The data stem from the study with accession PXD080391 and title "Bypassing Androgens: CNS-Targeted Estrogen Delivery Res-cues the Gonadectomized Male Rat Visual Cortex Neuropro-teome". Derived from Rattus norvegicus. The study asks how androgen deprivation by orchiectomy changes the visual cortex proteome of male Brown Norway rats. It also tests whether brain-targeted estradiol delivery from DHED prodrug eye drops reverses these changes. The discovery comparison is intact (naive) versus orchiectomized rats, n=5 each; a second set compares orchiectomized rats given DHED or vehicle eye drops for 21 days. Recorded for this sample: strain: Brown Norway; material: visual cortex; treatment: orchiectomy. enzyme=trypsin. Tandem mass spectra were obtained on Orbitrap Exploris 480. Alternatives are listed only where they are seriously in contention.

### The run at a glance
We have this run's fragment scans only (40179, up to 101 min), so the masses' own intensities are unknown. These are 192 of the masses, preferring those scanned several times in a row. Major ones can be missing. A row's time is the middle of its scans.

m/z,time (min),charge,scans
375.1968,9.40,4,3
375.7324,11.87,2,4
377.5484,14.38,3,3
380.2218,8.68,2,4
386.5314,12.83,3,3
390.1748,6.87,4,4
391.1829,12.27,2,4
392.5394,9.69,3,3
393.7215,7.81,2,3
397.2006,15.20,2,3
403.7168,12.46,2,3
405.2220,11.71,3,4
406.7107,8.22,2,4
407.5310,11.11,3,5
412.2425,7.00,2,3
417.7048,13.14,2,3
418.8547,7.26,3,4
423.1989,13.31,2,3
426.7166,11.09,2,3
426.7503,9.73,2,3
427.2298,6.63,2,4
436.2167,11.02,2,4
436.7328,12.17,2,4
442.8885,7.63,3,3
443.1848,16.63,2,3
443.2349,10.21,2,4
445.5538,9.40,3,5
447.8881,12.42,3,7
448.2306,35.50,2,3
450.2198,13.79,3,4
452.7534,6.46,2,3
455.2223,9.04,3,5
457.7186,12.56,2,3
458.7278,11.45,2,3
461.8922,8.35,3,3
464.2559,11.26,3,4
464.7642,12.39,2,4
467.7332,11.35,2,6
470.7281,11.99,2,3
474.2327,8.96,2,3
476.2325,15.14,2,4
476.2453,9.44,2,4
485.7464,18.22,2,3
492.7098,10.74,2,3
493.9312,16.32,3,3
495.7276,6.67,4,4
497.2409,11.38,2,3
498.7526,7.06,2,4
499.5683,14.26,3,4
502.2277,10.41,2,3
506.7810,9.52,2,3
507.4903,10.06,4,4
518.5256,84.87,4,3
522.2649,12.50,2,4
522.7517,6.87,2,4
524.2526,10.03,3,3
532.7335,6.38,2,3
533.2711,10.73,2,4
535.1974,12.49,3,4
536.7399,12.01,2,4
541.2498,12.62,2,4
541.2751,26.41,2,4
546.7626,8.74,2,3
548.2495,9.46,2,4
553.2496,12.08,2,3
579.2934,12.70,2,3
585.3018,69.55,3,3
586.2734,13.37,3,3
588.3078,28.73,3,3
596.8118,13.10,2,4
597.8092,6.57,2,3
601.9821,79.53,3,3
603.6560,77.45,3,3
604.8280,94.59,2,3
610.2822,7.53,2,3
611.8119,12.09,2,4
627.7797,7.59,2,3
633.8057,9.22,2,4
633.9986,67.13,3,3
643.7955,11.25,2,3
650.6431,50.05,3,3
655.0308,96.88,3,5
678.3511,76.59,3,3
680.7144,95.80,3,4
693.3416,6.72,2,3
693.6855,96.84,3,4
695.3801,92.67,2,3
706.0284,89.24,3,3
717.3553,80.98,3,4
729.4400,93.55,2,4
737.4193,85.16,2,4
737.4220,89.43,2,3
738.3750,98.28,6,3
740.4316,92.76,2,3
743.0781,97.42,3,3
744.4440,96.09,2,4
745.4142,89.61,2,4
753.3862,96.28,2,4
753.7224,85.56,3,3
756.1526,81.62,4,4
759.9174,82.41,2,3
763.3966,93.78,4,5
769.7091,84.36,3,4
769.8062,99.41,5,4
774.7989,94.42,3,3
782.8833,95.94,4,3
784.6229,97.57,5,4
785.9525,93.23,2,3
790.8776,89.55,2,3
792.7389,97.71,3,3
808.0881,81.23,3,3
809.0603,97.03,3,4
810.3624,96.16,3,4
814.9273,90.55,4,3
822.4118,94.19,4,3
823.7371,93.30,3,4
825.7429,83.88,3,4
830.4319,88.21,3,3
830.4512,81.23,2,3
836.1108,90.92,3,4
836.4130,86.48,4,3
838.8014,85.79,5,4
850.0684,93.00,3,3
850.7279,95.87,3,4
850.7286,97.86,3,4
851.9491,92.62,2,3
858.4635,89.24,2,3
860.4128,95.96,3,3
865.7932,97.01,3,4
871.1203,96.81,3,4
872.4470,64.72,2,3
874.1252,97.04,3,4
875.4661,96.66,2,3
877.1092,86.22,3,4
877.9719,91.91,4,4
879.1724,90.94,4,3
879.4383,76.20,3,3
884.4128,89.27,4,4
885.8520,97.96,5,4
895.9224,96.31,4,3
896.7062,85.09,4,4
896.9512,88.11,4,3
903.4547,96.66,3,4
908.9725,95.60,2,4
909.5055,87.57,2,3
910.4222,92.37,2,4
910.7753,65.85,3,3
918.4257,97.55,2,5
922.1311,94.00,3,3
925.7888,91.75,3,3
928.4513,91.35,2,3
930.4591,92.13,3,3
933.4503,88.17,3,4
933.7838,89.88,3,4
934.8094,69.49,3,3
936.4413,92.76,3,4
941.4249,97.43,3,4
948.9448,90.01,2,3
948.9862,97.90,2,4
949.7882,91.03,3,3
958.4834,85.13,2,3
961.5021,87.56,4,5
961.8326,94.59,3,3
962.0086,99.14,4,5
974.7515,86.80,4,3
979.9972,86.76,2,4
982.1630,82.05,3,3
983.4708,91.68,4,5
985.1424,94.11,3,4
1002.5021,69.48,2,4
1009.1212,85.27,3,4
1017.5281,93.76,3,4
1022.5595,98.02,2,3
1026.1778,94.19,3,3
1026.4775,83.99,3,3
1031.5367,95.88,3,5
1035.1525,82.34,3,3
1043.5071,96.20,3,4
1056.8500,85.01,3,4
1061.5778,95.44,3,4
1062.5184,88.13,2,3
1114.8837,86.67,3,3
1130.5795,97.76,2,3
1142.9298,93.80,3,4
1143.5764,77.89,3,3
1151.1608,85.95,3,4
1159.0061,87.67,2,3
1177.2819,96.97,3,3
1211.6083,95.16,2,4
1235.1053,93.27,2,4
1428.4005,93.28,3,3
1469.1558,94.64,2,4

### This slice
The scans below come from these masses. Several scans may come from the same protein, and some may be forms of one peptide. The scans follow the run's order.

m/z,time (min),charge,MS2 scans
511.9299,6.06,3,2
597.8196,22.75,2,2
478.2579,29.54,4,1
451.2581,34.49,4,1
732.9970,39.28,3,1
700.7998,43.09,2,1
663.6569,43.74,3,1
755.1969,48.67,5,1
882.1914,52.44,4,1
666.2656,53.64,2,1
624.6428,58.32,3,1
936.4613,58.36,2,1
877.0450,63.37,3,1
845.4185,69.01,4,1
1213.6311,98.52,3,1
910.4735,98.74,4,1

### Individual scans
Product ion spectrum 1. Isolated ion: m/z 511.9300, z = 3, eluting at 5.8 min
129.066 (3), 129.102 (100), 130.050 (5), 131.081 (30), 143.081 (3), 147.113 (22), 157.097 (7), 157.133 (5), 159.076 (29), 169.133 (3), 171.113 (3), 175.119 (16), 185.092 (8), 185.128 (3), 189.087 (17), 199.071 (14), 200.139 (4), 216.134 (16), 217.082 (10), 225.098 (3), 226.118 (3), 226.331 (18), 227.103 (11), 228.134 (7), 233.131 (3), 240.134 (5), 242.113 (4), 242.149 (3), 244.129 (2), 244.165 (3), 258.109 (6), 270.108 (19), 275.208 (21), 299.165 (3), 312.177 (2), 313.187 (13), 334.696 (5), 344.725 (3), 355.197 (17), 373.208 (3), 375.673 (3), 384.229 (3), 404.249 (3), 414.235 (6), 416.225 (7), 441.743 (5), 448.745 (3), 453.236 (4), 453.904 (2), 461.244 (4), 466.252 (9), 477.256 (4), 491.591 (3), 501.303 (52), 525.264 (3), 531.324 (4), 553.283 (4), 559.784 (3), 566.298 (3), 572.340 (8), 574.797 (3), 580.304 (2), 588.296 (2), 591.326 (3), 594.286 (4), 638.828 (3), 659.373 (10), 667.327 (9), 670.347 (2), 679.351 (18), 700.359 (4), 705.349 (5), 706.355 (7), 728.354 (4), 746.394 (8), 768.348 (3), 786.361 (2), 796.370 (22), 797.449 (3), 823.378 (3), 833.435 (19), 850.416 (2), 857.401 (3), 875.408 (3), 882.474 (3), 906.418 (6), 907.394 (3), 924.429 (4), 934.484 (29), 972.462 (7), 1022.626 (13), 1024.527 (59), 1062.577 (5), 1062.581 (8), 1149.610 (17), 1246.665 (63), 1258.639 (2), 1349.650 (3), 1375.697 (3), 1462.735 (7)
Top candidate: ASEPSKTSSSAPEKK
ID confidence: 99%
From: Protein bassoon (Bsn, O88778)
Fragment ions: 147.113: y(1), 275.208: y(2), 404.249: y(3), 501.303: y(4), 572.340: y(5), 659.373: y(6), 833.435: y(8), 934.484: y(9), 1062.577: y(10), 1149.610: y(11), 1246.665: y(12), 416.225: y(12)³⁺, 1375.697: y(13), 1462.735: y(14), 159.076: b(2), 875.408: b(9), 129.102: y(1)-H2O, 242.149: y(4)-H2O²⁺, 566.298: y(11)-H2O²⁺, 679.351: y(13)-H2O²⁺, 270.108: b(3)-H2O, 857.401: b(9)-H2O, 131.081: a(2), 313.187: int PSK, 355.197: int PEK, 414.235: int PSKT, 588.296: int PSKTSS

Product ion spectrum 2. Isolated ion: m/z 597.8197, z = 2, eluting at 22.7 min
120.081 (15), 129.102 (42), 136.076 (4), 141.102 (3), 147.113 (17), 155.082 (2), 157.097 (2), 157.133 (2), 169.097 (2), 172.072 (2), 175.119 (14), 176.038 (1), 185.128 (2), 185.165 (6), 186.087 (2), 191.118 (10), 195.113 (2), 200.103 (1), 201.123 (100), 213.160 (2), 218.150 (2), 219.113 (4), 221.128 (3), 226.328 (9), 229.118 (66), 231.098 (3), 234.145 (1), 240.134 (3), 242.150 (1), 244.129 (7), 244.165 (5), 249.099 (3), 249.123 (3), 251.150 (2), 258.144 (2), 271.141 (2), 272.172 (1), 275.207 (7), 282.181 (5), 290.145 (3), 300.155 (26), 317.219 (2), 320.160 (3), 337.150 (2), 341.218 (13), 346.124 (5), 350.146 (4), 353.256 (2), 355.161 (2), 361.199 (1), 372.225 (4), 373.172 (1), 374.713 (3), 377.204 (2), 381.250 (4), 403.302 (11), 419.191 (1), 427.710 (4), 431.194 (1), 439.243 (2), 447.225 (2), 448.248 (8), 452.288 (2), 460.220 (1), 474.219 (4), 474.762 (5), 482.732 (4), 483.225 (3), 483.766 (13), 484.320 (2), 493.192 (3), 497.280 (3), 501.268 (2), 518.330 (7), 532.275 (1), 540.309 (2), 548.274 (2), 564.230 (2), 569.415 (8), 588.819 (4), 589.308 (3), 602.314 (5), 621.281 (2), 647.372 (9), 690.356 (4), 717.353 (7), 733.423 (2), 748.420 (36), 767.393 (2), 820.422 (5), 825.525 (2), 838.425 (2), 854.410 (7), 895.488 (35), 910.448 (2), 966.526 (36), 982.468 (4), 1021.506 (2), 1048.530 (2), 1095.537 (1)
Top candidate: DLAFTEDKKK
ID confidence: 99%
From: Protein bassoon (Bsn, O88778)
Fragment ions: 147.113: y(1), 275.207: y(2), 403.302: y(3), 518.330: y(4), 647.372: y(5), 748.420: y(6), 374.713: y(6)²⁺, 895.488: y(7), 448.248: y(7)²⁺, 966.526: y(8), 483.766: y(8)²⁺, 540.309: y(9)²⁺, 229.118: b(2), 300.155: b(3), 447.225: b(4), 548.274: b(5), 1048.530: b(9), 129.102: y(1)-H2O, 439.243: y(7)-H2O²⁺, 474.762: y(8)-H2O²⁺, 201.123: a(2), 588.819: parent-H2O²⁺, 589.308: parent-NH3²⁺, 157.133: int LA-CO, 185.128: int LA, 191.118: int AF-CO, 219.113: int AF, 221.128: int FT-CO, 231.098: int TE, 244.129: int DK, 249.123: int FT, 320.160: int AFT, 346.124: int TED, 355.161: int EDK-H2O, 372.225: int DKK, 373.172: int EDK, 474.219: int TEDK, 493.192: int FTED, 501.268: int EDKK, 120.081: imm. F

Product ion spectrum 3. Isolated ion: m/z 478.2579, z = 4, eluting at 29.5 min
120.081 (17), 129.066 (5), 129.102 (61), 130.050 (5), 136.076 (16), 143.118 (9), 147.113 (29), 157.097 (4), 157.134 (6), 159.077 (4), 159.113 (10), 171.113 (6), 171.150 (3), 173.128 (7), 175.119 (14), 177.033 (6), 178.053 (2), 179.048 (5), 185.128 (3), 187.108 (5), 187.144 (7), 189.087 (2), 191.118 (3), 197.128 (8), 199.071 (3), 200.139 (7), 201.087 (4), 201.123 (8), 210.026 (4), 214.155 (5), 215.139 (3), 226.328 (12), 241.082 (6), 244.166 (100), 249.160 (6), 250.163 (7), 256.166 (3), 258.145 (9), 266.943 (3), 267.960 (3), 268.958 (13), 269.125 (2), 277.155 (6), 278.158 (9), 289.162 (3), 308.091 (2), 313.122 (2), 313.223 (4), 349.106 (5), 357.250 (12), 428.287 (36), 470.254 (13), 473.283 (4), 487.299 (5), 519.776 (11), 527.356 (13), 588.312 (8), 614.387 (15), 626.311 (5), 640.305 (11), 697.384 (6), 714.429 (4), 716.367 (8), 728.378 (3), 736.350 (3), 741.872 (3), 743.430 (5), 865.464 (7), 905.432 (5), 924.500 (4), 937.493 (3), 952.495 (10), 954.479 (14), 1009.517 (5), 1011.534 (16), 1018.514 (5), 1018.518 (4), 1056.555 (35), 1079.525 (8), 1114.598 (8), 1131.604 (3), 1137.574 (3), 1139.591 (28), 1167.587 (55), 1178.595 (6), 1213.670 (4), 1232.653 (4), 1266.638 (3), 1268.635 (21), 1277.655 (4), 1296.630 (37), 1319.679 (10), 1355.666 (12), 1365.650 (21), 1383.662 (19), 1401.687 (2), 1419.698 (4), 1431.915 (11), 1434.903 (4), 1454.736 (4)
Top candidate: ASARPRPESSQESVALPK
ID confidence: 99%
From: Protein bassoon (Bsn, O88778)
Fragment ions: 147.113: y(1), 244.166: y(2), 357.250: y(3), 428.287: y(4), 527.356: y(5), 614.387: y(6), 743.430: y(7), 159.077: b(2), 865.464: b(8), 289.162: b(8)³⁺, 952.495: b(9), 1167.587: b(11), 1296.630: b(12), 1383.662: b(13), 741.872: b(14)²⁺, 129.102: y(1)-H2O, 640.305: b(12)-NH3²⁺, 1365.650: b(13)-H2O, 924.500: a(9), 1139.591: a(11), 1268.635: a(12), 1355.666: a(13), 258.145: int SVA

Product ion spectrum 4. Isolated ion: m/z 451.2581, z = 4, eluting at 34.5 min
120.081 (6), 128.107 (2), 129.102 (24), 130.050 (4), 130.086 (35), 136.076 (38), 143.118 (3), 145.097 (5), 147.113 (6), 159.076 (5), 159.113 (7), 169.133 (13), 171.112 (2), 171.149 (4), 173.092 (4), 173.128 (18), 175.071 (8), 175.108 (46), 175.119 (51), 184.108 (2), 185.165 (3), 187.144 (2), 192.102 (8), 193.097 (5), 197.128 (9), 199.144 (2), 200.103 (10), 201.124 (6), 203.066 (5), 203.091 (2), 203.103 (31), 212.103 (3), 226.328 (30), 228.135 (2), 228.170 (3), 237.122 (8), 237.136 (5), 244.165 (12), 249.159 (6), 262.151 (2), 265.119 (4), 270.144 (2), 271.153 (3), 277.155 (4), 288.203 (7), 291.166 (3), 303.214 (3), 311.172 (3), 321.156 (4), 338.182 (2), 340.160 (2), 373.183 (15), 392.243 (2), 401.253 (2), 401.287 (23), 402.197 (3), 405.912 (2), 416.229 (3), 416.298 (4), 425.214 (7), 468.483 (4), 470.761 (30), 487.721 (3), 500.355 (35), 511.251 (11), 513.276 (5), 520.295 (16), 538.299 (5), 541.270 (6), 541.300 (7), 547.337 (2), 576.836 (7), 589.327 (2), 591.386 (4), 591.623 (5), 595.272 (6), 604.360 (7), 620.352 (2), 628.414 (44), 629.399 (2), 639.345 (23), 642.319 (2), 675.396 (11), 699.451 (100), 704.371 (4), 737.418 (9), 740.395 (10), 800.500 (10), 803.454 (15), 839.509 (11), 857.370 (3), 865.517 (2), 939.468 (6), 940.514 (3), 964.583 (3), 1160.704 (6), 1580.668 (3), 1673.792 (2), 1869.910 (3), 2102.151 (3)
Top candidate: RTDPATPVVKPVPEAPK
ID confidence: 90%
From: Protein bassoon (Bsn, O88778)
Fragment ions: 147.113: y(1), 244.165: y(2), 541.300: y(5), 271.153: y(5)²⁺, 737.418: y(7), 865.517: y(8), 964.583: y(9), 1160.704: y(11), 373.183: b(3), 541.270: b(5), 642.319: b(6), 520.295: b(15)³⁺, 129.102: y(1)-H2O, 130.086: y(1)-NH3, 262.151: y(5)-H2O²⁺, 513.276: a(5)
Likely interfering peptide: TTAQVLIR (2+, m/z 451.28): 175.119: y(1), 203.103: b(2), 288.203: y(2), 401.287: y(3), 402.197: b(4), 500.355: y(4), 628.414: y(5), 699.451: y(6), 800.500: y(7)

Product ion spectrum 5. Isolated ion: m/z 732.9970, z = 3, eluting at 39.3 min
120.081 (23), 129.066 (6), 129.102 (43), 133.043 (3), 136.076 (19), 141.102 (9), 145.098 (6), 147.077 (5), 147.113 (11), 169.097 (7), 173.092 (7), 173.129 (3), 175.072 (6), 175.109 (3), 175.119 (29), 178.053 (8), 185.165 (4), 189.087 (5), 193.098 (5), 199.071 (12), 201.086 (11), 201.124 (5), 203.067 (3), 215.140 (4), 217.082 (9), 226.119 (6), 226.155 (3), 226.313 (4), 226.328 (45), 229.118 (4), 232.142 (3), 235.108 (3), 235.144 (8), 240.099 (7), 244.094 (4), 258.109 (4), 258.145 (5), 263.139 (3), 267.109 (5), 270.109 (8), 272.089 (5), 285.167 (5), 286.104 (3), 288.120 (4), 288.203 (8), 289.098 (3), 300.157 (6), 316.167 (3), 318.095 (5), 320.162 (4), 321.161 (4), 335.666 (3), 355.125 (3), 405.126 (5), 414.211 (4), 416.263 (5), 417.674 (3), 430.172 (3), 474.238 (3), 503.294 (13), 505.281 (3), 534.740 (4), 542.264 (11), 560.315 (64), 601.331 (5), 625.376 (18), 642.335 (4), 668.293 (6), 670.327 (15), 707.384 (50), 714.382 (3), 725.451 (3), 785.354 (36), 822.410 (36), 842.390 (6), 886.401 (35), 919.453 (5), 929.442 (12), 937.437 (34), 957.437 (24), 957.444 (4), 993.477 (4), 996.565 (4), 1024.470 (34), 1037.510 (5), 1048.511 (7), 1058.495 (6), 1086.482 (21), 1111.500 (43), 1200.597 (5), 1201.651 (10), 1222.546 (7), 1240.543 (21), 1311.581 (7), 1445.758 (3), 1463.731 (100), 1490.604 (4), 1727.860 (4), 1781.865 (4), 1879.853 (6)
Top candidate: QREQQDTAESSDDFGSQLR
ID confidence: 98%
From: Protein bassoon (Bsn, O88778)
Fragment ions: 175.119: y(1), 288.203: y(2), 416.263: y(3), 503.294: y(4), 560.315: y(5), 707.384: y(6), 822.410: y(7), 937.437: y(8), 1024.470: y(9), 1111.500: y(10), 1240.543: y(11), 1311.581: y(12), 285.167: b(2), 414.211: b(3), 542.264: b(4), 670.327: b(5), 335.666: b(5)²⁺, 785.354: b(6), 886.401: b(7), 957.437: b(8), 1086.482: b(9), 1490.604: b(13), 534.740: b(9)-H2O²⁺, 642.335: a(5), 929.442: a(8), 145.098: int TA-CO, 147.077: int SS-CO, 173.092: int TA, 175.072: int SS, 189.087: int DT-CO, 199.071: int DT-H2O, 201.086: int AE, 203.067: int SD, 217.082: int DT, 240.099: int EQ-H2O, 244.094: int QD, 258.109: int EQ, 270.109: int DTA-H2O, 288.120: int DTA, 318.095: int SDD, 405.126: int SSDD, 120.081: imm. F

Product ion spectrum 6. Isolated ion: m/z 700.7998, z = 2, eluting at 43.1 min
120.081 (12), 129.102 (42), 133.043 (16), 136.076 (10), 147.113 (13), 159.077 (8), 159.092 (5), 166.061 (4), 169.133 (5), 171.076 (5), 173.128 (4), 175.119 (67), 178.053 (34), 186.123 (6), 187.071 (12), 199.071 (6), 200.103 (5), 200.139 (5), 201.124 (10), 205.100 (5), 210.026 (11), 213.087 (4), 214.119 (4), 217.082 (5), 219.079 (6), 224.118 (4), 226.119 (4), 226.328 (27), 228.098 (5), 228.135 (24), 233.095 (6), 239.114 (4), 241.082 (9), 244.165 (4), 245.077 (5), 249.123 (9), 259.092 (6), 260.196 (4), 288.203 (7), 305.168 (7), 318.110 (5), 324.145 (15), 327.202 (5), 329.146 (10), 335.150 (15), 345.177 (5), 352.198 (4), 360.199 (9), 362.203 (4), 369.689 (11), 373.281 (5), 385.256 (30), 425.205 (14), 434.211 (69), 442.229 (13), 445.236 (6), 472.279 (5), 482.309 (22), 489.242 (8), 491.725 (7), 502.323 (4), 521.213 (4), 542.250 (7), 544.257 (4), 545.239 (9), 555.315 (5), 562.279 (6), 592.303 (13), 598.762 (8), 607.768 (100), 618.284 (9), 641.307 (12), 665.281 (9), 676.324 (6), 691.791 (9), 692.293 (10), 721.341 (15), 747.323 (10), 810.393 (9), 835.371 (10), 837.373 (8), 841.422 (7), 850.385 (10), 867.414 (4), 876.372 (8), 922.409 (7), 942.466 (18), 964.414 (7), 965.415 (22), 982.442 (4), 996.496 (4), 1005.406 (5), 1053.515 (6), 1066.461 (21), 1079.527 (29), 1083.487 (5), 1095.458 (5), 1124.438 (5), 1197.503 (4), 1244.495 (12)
Top candidate: ADMTDEEFMRR
ID confidence: 99%
From: Protein bassoon (Bsn, O88778)
Fragment ions: 175.119: y(1), 369.689: y(5)²⁺, 867.414: y(6), 434.211: y(6)²⁺, 982.442: y(7), 491.725: y(7)²⁺, 1083.487: y(8), 542.250: y(8)²⁺, 607.768: y(9)²⁺, 665.281: y(10)²⁺, 187.071: b(2), 318.110: b(3), 445.236: y(3)-NH3, 592.303: y(4)-NH3, 721.341: y(5)-NH3, 850.385: y(6)-NH3, 425.205: y(6)-H2O²⁺, 965.415: y(7)-NH3, 1066.461: y(8)-NH3, 1197.503: y(9)-NH3, 598.762: y(9)-H2O²⁺, 159.077: a(2), 691.791: parent-H2O²⁺, 692.293: parent-NH3²⁺, 199.071: int TD-H2O, 205.100: int MT-CO, 217.082: int TD, 233.095: int MT, 241.082: int EE-H2O, 245.077: int DE, 259.092: int EE, 120.081: imm. F
Likely interfering peptide: DLIHDQDEEEEEEEGQR (3+, m/z 700.63): 360.199: y(3), 489.242: y(4), 618.284: y(5), 747.323: y(6), 837.373: b(7), 876.372: y(7), 1005.406: y(8), 1095.458: b(9)

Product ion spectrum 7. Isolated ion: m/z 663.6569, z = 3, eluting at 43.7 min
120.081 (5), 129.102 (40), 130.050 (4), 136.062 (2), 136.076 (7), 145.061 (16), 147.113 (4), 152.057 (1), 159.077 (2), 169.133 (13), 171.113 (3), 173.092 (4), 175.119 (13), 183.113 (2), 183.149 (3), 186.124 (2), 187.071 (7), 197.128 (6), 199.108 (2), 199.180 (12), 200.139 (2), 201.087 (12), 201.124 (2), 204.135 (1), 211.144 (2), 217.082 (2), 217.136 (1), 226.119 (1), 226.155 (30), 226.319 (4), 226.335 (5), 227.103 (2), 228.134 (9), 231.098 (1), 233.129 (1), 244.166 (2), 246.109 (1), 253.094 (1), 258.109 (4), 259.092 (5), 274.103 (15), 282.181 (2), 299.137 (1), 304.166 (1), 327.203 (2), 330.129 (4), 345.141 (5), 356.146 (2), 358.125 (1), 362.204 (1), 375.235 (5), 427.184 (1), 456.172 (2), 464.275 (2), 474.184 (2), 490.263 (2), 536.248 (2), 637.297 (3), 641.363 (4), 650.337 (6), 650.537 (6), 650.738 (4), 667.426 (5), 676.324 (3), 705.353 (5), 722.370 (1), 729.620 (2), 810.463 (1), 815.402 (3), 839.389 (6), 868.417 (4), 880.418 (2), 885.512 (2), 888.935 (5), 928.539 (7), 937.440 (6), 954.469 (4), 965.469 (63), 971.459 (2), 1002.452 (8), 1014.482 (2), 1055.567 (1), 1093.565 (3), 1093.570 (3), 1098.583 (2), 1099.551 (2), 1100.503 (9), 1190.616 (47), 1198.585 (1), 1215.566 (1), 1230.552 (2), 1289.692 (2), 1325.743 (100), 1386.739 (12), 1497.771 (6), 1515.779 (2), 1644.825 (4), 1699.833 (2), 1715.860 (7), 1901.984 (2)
Top candidate: SGEAEEPVPKPYSQDLSR
ID confidence: 99%
From: Protein bassoon (Bsn, O88778)
Fragment ions: 175.119: y(1), 375.235: y(3), 490.263: y(4), 705.353: y(6), 868.417: y(7), 965.469: y(8), 1093.565: y(9), 1190.616: y(10), 1289.692: y(11), 1386.739: y(12), 1515.779: y(13), 1644.825: y(14), 1715.860: y(15), 145.061: b(2), 274.103: b(3), 345.141: b(4), 474.184: b(5), 1497.771: y(13)-H2O, 456.172: b(5)-H2O, 246.109: a(3), 258.109: int GEA, 330.129: int EAE, 356.146: int EEP, 427.184: int AEEP, 136.076: imm. Y

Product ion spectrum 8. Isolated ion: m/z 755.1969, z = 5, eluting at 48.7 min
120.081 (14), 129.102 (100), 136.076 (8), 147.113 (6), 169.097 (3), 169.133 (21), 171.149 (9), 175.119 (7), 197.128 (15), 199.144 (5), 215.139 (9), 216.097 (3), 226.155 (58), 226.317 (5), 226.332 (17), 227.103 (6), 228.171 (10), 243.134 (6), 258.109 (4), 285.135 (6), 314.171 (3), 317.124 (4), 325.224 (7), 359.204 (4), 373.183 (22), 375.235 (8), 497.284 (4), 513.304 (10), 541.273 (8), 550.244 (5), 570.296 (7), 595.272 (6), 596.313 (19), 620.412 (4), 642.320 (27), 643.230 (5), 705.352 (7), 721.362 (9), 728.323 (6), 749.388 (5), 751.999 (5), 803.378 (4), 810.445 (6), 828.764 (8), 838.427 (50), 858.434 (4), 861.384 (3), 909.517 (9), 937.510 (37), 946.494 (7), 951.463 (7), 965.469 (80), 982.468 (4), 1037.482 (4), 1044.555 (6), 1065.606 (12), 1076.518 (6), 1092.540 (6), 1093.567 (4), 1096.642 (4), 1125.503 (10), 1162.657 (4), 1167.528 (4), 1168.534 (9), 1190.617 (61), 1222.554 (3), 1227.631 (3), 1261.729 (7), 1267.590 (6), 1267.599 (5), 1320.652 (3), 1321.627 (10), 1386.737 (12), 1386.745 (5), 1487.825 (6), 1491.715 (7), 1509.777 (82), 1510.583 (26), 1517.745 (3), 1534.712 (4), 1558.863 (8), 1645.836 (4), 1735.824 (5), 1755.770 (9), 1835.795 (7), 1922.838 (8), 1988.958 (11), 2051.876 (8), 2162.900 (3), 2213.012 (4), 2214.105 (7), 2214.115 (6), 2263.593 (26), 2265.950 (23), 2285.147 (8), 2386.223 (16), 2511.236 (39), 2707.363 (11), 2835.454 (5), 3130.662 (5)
Compared with scan 7, the neutral mass is about 1783.00 Da heavier. The peaks in common include that scan's y(1), y(3), y(6), y(8), y(9), y(10) and y(12).
Top candidate: RTDPATPVVKPVPEAPKSGEAEEPVPKPYSQDLSR
ID confidence: 99%
From: Protein bassoon (Bsn, O88778)
Fragment ions: 175.119: y(1), 375.235: y(3), 705.352: y(6), 965.469: y(8), 1093.567: y(9), 1190.617: y(10), 1386.737: y(12), 858.434: y(15)²⁺, 951.463: y(17)²⁺, 1988.958: y(18), 2214.105: y(20), 2285.147: y(21), 2511.236: y(23), 2707.363: y(25), 2835.454: y(26), 3130.662: y(29), 373.183: b(3), 541.273: b(5), 642.320: b(6), 937.510: b(9), 1065.606: b(10), 1162.657: b(11), 1261.729: b(12), 1487.825: b(14), 1558.863: b(15), 2386.223: b(23), 749.388: y(13)-H2O²⁺, 721.362: b(7)-H2O, 909.517: a(9), 169.097: int PA, 169.133: int PV-CO, 171.149: int VV-CO, 197.128: int PV, 199.144: int VV, 216.097: int SQ, 226.155: int KP, 227.103: int PE, 228.171: int VK, 258.109: int GEA, 325.224: int VKP, 620.412: int PVVKPV, 136.076: imm. Y

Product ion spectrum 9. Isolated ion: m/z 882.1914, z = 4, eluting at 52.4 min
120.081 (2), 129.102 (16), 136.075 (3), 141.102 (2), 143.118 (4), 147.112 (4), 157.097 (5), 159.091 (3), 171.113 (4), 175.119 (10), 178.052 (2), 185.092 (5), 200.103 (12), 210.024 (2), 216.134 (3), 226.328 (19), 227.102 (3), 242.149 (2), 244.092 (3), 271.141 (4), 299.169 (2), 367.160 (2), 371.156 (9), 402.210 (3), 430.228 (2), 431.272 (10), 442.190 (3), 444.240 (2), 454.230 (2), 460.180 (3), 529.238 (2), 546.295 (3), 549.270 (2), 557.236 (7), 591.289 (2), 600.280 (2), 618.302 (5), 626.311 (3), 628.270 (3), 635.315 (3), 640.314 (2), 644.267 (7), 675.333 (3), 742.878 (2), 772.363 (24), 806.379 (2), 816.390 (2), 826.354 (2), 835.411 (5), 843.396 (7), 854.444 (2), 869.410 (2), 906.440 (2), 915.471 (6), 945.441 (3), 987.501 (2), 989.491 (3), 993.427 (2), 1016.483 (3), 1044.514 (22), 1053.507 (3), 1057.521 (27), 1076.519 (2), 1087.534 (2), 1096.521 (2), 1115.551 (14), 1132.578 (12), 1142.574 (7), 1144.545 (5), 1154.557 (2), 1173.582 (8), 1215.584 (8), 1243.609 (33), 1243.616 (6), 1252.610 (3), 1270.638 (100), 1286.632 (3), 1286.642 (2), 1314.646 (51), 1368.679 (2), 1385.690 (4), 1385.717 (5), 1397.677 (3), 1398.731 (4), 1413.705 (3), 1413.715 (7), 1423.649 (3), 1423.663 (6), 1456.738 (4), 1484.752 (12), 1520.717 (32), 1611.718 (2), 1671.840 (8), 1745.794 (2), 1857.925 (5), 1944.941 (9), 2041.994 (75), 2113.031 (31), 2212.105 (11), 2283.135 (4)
Top candidate: VGSSMRPSLEAQAVAPSGEWSKPPSGSAVEDQKR
ID confidence: 99%
From: Protein bassoon (Bsn, O88778)
Fragment ions: 175.119: y(1), 431.272: y(3), 546.295: y(4), 1173.582: y(11), 1270.638: y(12), 1398.731: y(13), 1671.840: y(15), 1944.941: y(18), 2041.994: y(19), 2113.031: y(20), 2212.105: y(21), 2283.135: y(22), 157.097: b(2), 618.302: b(6), 915.471: b(9), 1044.514: b(10), 1115.551: b(11), 1243.609: b(12), 1314.646: b(13), 1413.715: b(14), 1484.752: b(15), 742.878: b(15)²⁺, 1397.677: y(27)-NH3²⁺, 549.270: b(11)-H2O²⁺, 129.102: a(2), 216.134: a(3), 1385.717: a(14), 143.118: int AV-CO, 171.113: int AV, 185.092: int PS, 200.103: int AQ, 242.149: int AVA, 244.092: int DQ, 271.141: int AQA, 299.169: int QAV, 371.156: int PSGE, 402.210: int WSK, 460.180: int SGEW, 557.236: int PSGEW, 626.311: int PSLEAQ, 644.267: int PSGEWS, 159.091: imm. W

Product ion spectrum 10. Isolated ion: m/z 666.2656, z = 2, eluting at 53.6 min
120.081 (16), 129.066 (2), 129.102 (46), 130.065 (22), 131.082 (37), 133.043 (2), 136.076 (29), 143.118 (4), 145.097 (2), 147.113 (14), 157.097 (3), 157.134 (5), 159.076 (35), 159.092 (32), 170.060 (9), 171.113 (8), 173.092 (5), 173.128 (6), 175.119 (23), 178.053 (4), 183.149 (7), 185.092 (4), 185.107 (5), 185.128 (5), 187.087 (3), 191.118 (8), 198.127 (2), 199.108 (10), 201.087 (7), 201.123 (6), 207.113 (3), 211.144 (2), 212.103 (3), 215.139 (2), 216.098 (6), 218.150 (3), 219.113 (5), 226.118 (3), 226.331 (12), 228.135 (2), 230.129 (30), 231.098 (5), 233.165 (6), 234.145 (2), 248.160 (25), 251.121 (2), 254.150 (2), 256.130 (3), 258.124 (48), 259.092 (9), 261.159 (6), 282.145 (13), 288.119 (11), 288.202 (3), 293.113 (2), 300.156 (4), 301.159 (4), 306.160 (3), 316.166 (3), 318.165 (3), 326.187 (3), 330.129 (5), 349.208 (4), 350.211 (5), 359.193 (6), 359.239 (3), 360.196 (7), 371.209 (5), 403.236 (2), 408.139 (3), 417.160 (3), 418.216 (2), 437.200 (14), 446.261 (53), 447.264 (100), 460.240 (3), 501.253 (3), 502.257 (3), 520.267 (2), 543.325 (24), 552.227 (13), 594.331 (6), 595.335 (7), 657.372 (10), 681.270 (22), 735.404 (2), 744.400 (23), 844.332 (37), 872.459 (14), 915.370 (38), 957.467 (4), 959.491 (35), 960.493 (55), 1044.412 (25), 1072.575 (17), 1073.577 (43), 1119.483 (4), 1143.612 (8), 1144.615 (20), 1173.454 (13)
Top candidate: SAEEAYEDMMR
ID confidence: 99%
From: Protein bassoon (Bsn, O88778)
Fragment ions: 175.119: y(1), 306.160: y(2), 437.200: y(3), 552.227: y(4), 681.270: y(5), 844.332: y(6), 915.370: y(7), 1044.412: y(8), 1173.454: y(9), 159.076: b(2), 288.119: b(3), 417.160: b(4), 131.082: a(2), 330.129: int AEE, 408.139: int YED, 136.076: imm. Y
Likely interfering peptide: WALSQSNPSALR (2+, m/z 665.34): 258.124: b(2), 288.202: y(2), 359.239: y(3), 371.209: b(3), 543.325: y(5), 657.372: y(6), 744.400: y(7), 872.459: y(8), 959.491: y(9), 1072.575: y(10), 1143.612: y(11)

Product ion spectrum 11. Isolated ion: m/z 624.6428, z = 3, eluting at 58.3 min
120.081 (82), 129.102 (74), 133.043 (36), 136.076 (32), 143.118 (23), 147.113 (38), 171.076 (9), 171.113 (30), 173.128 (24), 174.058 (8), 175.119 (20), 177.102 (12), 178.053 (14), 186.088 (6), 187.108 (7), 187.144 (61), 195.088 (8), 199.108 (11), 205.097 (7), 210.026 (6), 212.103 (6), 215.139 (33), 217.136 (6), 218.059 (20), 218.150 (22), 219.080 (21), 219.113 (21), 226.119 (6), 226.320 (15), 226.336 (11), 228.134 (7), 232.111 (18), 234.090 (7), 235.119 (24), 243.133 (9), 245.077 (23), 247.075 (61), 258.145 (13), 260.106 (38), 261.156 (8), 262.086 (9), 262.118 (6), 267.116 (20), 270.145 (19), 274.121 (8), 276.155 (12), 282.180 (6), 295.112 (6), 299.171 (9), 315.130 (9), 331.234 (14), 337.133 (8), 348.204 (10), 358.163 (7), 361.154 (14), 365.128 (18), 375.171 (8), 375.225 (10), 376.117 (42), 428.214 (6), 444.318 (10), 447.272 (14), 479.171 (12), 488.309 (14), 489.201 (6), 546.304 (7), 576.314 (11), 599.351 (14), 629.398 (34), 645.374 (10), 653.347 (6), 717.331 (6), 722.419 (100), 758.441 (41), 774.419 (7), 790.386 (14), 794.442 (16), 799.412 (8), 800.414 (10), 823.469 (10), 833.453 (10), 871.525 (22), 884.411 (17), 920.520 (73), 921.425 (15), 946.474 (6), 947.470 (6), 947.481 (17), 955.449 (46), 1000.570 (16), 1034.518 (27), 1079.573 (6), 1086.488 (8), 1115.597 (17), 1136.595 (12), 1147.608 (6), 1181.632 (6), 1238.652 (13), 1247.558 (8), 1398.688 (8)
Top candidate: VC(+57.02)TLC(+57.02)GFNPTPHLVEK
ID confidence: 99%
From: Protein bassoon (Bsn, O88778)
Fragment ions: 147.113: y(1), 276.155: y(2), 375.225: y(3), 488.309: y(4), 722.419: y(6), 823.469: y(7), 920.520: y(8), 1181.632: y(10), 1238.652: y(11), 1398.688: y(12), 260.106: b(2), 361.154: b(3), 1247.558: b(11), 129.102: y(1)-H2O, 258.145: y(2)-H2O, 232.111: a(2), 348.204: int PHL, 365.128: int C(+57.02)GF, 375.171: int C(+57.02)TL, 447.272: int PHLV, 479.171: int C(+57.02)GFN, 546.304: int PTPHL, 576.314: int PHLVE, 645.374: int PTPHLV, 120.081: imm. F, 133.043: imm. C(cam)
Likely interfering peptide: MDELEGQLLAK (2+, m/z 623.82): 218.150: y(2), 247.075: b(2), 331.234: y(3), 376.117: b(3), 444.318: y(4), 489.201: b(4), 629.398: y(6), 758.441: y(7), 871.525: y(8), 1000.570: y(9), 1115.597: y(10)

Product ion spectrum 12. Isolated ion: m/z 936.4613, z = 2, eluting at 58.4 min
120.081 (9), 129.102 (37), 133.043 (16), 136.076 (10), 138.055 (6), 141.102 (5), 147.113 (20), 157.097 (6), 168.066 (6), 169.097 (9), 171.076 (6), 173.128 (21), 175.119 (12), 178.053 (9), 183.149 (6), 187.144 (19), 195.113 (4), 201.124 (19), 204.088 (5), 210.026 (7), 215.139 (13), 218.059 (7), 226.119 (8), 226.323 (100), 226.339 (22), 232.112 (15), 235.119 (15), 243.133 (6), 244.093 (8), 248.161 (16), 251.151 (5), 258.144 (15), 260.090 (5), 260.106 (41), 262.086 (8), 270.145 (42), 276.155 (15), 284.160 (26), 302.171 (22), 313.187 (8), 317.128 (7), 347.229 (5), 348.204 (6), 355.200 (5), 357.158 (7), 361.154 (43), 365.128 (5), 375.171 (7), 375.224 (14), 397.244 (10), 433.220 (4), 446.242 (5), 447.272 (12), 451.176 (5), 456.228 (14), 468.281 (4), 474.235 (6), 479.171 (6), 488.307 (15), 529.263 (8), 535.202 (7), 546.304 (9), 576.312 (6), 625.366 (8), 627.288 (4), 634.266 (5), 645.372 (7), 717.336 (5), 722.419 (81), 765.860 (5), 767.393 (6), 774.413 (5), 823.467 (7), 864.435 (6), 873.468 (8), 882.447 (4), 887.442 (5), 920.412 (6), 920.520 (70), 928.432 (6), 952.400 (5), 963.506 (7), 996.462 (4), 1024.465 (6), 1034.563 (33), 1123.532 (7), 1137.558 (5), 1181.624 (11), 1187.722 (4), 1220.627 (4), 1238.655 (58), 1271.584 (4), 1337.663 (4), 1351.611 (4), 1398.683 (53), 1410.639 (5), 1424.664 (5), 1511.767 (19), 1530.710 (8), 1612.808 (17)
The same neutral mass as scan 11, at another charge and at about the same time. Recurring here: scan 11's y(3), y(4), y(6), y(7), y(8), y(10), y(11) and y(12).
Top candidate: VC(+57.02)TLC(+57.02)GFNPTPHLVEK
ID confidence: 99%
From: Protein bassoon (Bsn, O88778)
Fragment ions: 147.113: y(1), 276.155: y(2), 375.224: y(3), 488.307: y(4), 625.366: y(5), 722.419: y(6), 823.467: y(7), 920.520: y(8), 1034.563: y(9), 1181.624: y(10), 1238.655: y(11), 1398.683: y(12), 1511.767: y(13), 1612.808: y(14), 260.106: b(2), 361.154: b(3), 474.235: b(4), 634.266: b(5), 952.400: b(8), 129.102: y(1)-H2O, 258.144: y(2)-H2O, 456.228: b(4)-H2O, 232.112: a(2), 446.242: a(4), 187.144: int TL-CO, 215.139: int TL, 218.059: int C(+57.02)G, 235.119: int PH, 251.151: int HL, 262.086: int C(+57.02)T, 348.204: int PHL, 357.158: int C(+57.02)TL-H2O, 365.128: int C(+57.02)GF, 375.171: int C(+57.02)TL, 433.220: int PTPH, 447.272: int PHLV, 479.171: int C(+57.02)GFN, 535.202: int C(+57.02)TLC(+57.02), 546.304: int PTPHL, 576.312: int PHLVE, 645.372: int PTPHLV, 120.081: imm. F, 133.043: imm. C(cam)

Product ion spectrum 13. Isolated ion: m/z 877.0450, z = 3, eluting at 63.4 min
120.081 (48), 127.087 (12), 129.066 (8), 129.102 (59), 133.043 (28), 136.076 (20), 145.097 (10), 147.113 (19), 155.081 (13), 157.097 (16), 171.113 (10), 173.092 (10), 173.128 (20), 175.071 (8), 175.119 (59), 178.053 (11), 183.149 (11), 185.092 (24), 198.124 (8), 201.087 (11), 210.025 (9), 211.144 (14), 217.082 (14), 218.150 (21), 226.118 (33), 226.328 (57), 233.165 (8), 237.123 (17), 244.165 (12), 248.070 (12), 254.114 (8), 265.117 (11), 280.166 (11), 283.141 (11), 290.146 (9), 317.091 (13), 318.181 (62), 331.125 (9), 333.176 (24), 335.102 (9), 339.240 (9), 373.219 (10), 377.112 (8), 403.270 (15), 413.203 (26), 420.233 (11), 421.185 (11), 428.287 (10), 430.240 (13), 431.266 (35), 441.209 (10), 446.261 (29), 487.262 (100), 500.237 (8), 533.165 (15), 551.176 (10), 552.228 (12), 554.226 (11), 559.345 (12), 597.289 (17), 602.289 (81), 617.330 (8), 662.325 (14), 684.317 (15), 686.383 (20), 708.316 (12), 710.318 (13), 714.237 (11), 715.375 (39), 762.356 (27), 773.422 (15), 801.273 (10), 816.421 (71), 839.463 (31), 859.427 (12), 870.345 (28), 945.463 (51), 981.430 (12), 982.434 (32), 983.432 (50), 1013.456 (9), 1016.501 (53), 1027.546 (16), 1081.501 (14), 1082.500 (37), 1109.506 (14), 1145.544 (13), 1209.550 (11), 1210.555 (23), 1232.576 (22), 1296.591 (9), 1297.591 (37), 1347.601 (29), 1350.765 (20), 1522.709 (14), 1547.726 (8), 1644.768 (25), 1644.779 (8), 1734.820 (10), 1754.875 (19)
Top candidate: SSC(+57.02)SEYSPSPSLDSEAETLDGGPTR
ID confidence: 99%
From: Protein bassoon (Bsn, O88778)
Fragment ions: 175.119: y(1), 373.219: y(3), 430.240: y(4), 487.262: y(5), 602.289: y(6), 715.375: y(7), 816.421: y(8), 945.463: y(9), 1016.501: y(10), 1145.544: y(11), 1232.576: y(12), 1347.601: y(13), 1547.726: y(15), 1644.768: y(16), 175.071: b(2), 335.102: b(3), 551.176: b(5), 714.237: b(6), 801.273: b(7), 500.237: y(10)-NH3²⁺, 317.091: b(3)-H2O, 533.165: b(5)-H2O, 377.112: int C(+57.02)SE, 413.203: int PSLD, 597.289: int PSPSLD, 133.043: imm. C(cam), 136.076: imm. Y

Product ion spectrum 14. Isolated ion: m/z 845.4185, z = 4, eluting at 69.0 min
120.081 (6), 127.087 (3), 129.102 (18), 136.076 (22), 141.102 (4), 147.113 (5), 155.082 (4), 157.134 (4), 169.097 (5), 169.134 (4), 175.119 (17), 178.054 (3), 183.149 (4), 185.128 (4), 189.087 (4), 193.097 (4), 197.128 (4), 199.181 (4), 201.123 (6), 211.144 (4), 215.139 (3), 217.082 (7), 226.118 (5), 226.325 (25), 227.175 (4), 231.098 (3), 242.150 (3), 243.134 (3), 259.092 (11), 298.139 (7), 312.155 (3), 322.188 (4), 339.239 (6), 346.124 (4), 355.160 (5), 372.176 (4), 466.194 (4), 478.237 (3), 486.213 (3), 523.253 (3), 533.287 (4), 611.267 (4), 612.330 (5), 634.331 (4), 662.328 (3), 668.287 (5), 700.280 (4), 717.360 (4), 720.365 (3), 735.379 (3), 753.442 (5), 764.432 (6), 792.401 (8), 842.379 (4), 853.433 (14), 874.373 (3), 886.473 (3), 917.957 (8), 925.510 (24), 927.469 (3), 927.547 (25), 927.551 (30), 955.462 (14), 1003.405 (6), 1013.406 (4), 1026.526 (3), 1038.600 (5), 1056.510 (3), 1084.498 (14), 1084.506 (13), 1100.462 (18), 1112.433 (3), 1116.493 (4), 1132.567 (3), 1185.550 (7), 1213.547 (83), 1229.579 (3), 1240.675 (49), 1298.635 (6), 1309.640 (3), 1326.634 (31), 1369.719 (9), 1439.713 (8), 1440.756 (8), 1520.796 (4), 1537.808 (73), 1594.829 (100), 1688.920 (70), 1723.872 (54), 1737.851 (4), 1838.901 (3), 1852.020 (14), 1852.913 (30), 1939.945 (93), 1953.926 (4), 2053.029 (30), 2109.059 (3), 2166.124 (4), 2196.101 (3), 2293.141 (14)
Top candidate: LPHNATTGYEELLSEEGPAEPTDGALQGGLRR
ID confidence: 99%
From: Protein bassoon (Bsn, O88778)
Fragment ions: 175.119: y(1), 927.547: y(9), 1240.675: y(12), 1369.719: y(13), 1440.756: y(14), 1537.808: y(15), 1594.829: y(16), 1723.872: y(17), 1852.913: y(18), 1939.945: y(19), 2053.029: y(20), 2166.124: y(21), 211.144: b(2), 533.287: b(5), 634.331: b(6), 735.379: b(7), 792.401: b(8), 955.462: b(9), 478.237: b(9)²⁺, 1084.506: b(10), 1213.547: b(11), 1326.634: b(12), 1439.713: b(13), 720.365: b(13)²⁺, 612.330: y(12)-NH3²⁺, 853.433: y(17)-H2O²⁺, 917.957: y(18)-H2O²⁺, 183.149: a(2), 927.469: a(9), 1056.510: a(10), 1185.550: a(11), 1298.635: a(12), 127.087: int GP-CO, 141.102: int PA-CO, 155.082: int GP, 157.134: int AL-CO, 169.097: int PA, 185.128: int AL, 189.087: int SE-CO, 199.181: int LL-CO, 201.123: int LS, 215.139: int EL-CO, 217.082: int SE, 226.118: int GPA, 227.175: int LL, 231.098: int EE-CO, 242.150: int LQ, 243.134: int EL, 259.092: int EE, 298.139: int PAE, 346.124: int SEE, 355.160: int EGPA, 372.176: int EEL, 611.267: int PAEPTD, 136.076: imm. Y

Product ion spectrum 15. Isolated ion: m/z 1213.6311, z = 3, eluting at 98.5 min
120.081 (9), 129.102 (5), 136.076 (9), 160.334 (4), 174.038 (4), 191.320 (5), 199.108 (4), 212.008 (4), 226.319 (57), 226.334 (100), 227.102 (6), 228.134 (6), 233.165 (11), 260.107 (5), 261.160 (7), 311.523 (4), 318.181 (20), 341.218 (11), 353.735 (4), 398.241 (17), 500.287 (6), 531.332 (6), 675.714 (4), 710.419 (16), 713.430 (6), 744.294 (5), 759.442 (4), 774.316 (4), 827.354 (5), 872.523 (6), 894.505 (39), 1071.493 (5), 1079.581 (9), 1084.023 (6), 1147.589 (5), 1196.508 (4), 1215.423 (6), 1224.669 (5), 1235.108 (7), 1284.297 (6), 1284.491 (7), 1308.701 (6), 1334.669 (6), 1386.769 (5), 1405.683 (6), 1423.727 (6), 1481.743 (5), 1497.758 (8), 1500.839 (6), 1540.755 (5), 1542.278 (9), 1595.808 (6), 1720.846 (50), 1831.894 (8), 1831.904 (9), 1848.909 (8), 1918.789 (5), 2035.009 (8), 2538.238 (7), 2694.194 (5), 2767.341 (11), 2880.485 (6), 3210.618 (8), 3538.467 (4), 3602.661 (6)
Top candidate: LFGLGASLLTQASTLMSVQPEADTQGQPSPSKGPPK
ID confidence: 90%
From: Protein bassoon (Bsn, O88778)
Fragment ions: 341.218: y(3), 398.241: y(4), 710.419: y(7), 894.505: y(9), 1079.581: y(11), 1308.701: y(13), 1423.727: y(14), 1720.846: y(17), 1848.909: y(18), 2035.009: y(20), 2538.238: y(25), 2767.341: y(27), 261.160: b(2), 318.181: b(3), 759.442: b(8), 872.523: b(9), 129.102: y(1)-H2O, 1831.894: y(18)-NH3, 1595.808: y(32)-H2O²⁺, 233.165: a(2), 199.108: int PE-CO, 227.102: int PE, 228.134: int VQ, 120.081: imm. F

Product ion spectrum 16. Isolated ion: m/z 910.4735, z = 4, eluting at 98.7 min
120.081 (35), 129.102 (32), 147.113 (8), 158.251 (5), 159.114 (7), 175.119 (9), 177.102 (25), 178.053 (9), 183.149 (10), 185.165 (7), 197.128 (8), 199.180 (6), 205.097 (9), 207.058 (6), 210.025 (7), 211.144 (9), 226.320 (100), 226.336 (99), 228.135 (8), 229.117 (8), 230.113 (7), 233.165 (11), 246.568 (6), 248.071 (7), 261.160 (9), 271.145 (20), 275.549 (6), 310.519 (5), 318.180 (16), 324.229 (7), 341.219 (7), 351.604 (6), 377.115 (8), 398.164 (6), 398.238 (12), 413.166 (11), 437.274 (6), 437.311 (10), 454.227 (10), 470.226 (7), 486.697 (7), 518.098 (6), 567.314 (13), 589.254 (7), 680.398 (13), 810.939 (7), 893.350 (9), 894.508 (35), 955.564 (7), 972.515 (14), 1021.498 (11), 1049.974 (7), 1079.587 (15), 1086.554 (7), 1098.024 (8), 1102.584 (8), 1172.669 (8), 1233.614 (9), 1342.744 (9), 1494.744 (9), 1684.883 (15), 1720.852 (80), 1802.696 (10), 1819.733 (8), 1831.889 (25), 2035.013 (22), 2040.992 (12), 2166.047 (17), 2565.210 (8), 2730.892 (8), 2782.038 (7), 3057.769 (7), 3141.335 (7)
The same neutral mass as scan 15, in a different charge state and at about the same time. Shared peaks include scan 15's b(2), b(3), y(3), y(4), y(9), y(11), y(17) and y(20).
Top candidate: LFGLGASLLTQASTLMSVQPEADTQGQPSPSKGPPK
ID confidence: 90%
From: Protein bassoon (Bsn, O88778)
Fragment ions: 147.113: y(1), 341.219: y(3), 398.238: y(4), 894.508: y(9), 1079.587: y(11), 1494.744: y(15), 1720.852: y(17), 2035.013: y(20), 2166.047: y(21), 261.160: b(2), 318.180: b(3), 1172.669: b(12), 129.102: y(1)-H2O, 1831.889: y(18)-NH3, 955.564: b(10)-H2O, 1342.744: b(14)-H2O, 233.165: a(2), 228.135: int GLG, 413.166: int PEAD, 454.227: int VQPE, 120.081: imm. F

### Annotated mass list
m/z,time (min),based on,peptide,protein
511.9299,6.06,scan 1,ASEPSKTSSSAPEKK,Bsn
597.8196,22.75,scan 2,DLAFTEDKKK,Bsn
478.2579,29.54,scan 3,ASARPRPESSQESVALPK,Bsn
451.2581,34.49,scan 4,RTDPATPVVKPVPEAPK,Bsn
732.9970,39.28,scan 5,QREQQDTAESSDDFGSQLR,Bsn
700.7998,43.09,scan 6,ADMTDEEFMRR,Bsn
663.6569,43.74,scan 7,SGEAEEPVPKPYSQDLSR,Bsn
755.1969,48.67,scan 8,RTDPATPVVKPVPEAPKSGEAEEPVPKPYSQDLSR,Bsn
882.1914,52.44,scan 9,VGSSMRPSLEAQAVAPSGEWSKPPSGSAVEDQKR,Bsn
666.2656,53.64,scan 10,SAEEAYEDMMR,Bsn
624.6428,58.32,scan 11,VC(+57.02)TLC(+57.02)GFNPTPHLVEK,Bsn
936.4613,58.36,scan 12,VC(+57.02)TLC(+57.02)GFNPTPHLVEK,Bsn
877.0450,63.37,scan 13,SSC(+57.02)SEYSPSPSLDSEAETLDGGPTR,Bsn
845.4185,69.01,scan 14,LPHNATTGYEELLSEEGPAEPTDGALQGGLRR,Bsn
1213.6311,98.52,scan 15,LFGLGASLLTQASTLMSVQPEADTQGQPSPSKGPPK,Bsn
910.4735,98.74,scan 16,LFGLGASLLTQASTLMSVQPEADTQGQPSPSKGPPK,Bsn

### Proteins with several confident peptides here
- Scans 1, 2, 3, 4, 5, 6, 7, 8, 9, 10, 11, 12, 13, 14, 15 and 16: 14 peptides of Protein bassoon (Bsn, O88778). These scans cover residues 347-382, 489-504, 592-606, 638-672, 724-757, 790-808, 831-841, 873-890, 893-924, 1116-1140, 1178-1188 and 1273-1282 of its 3938 residues.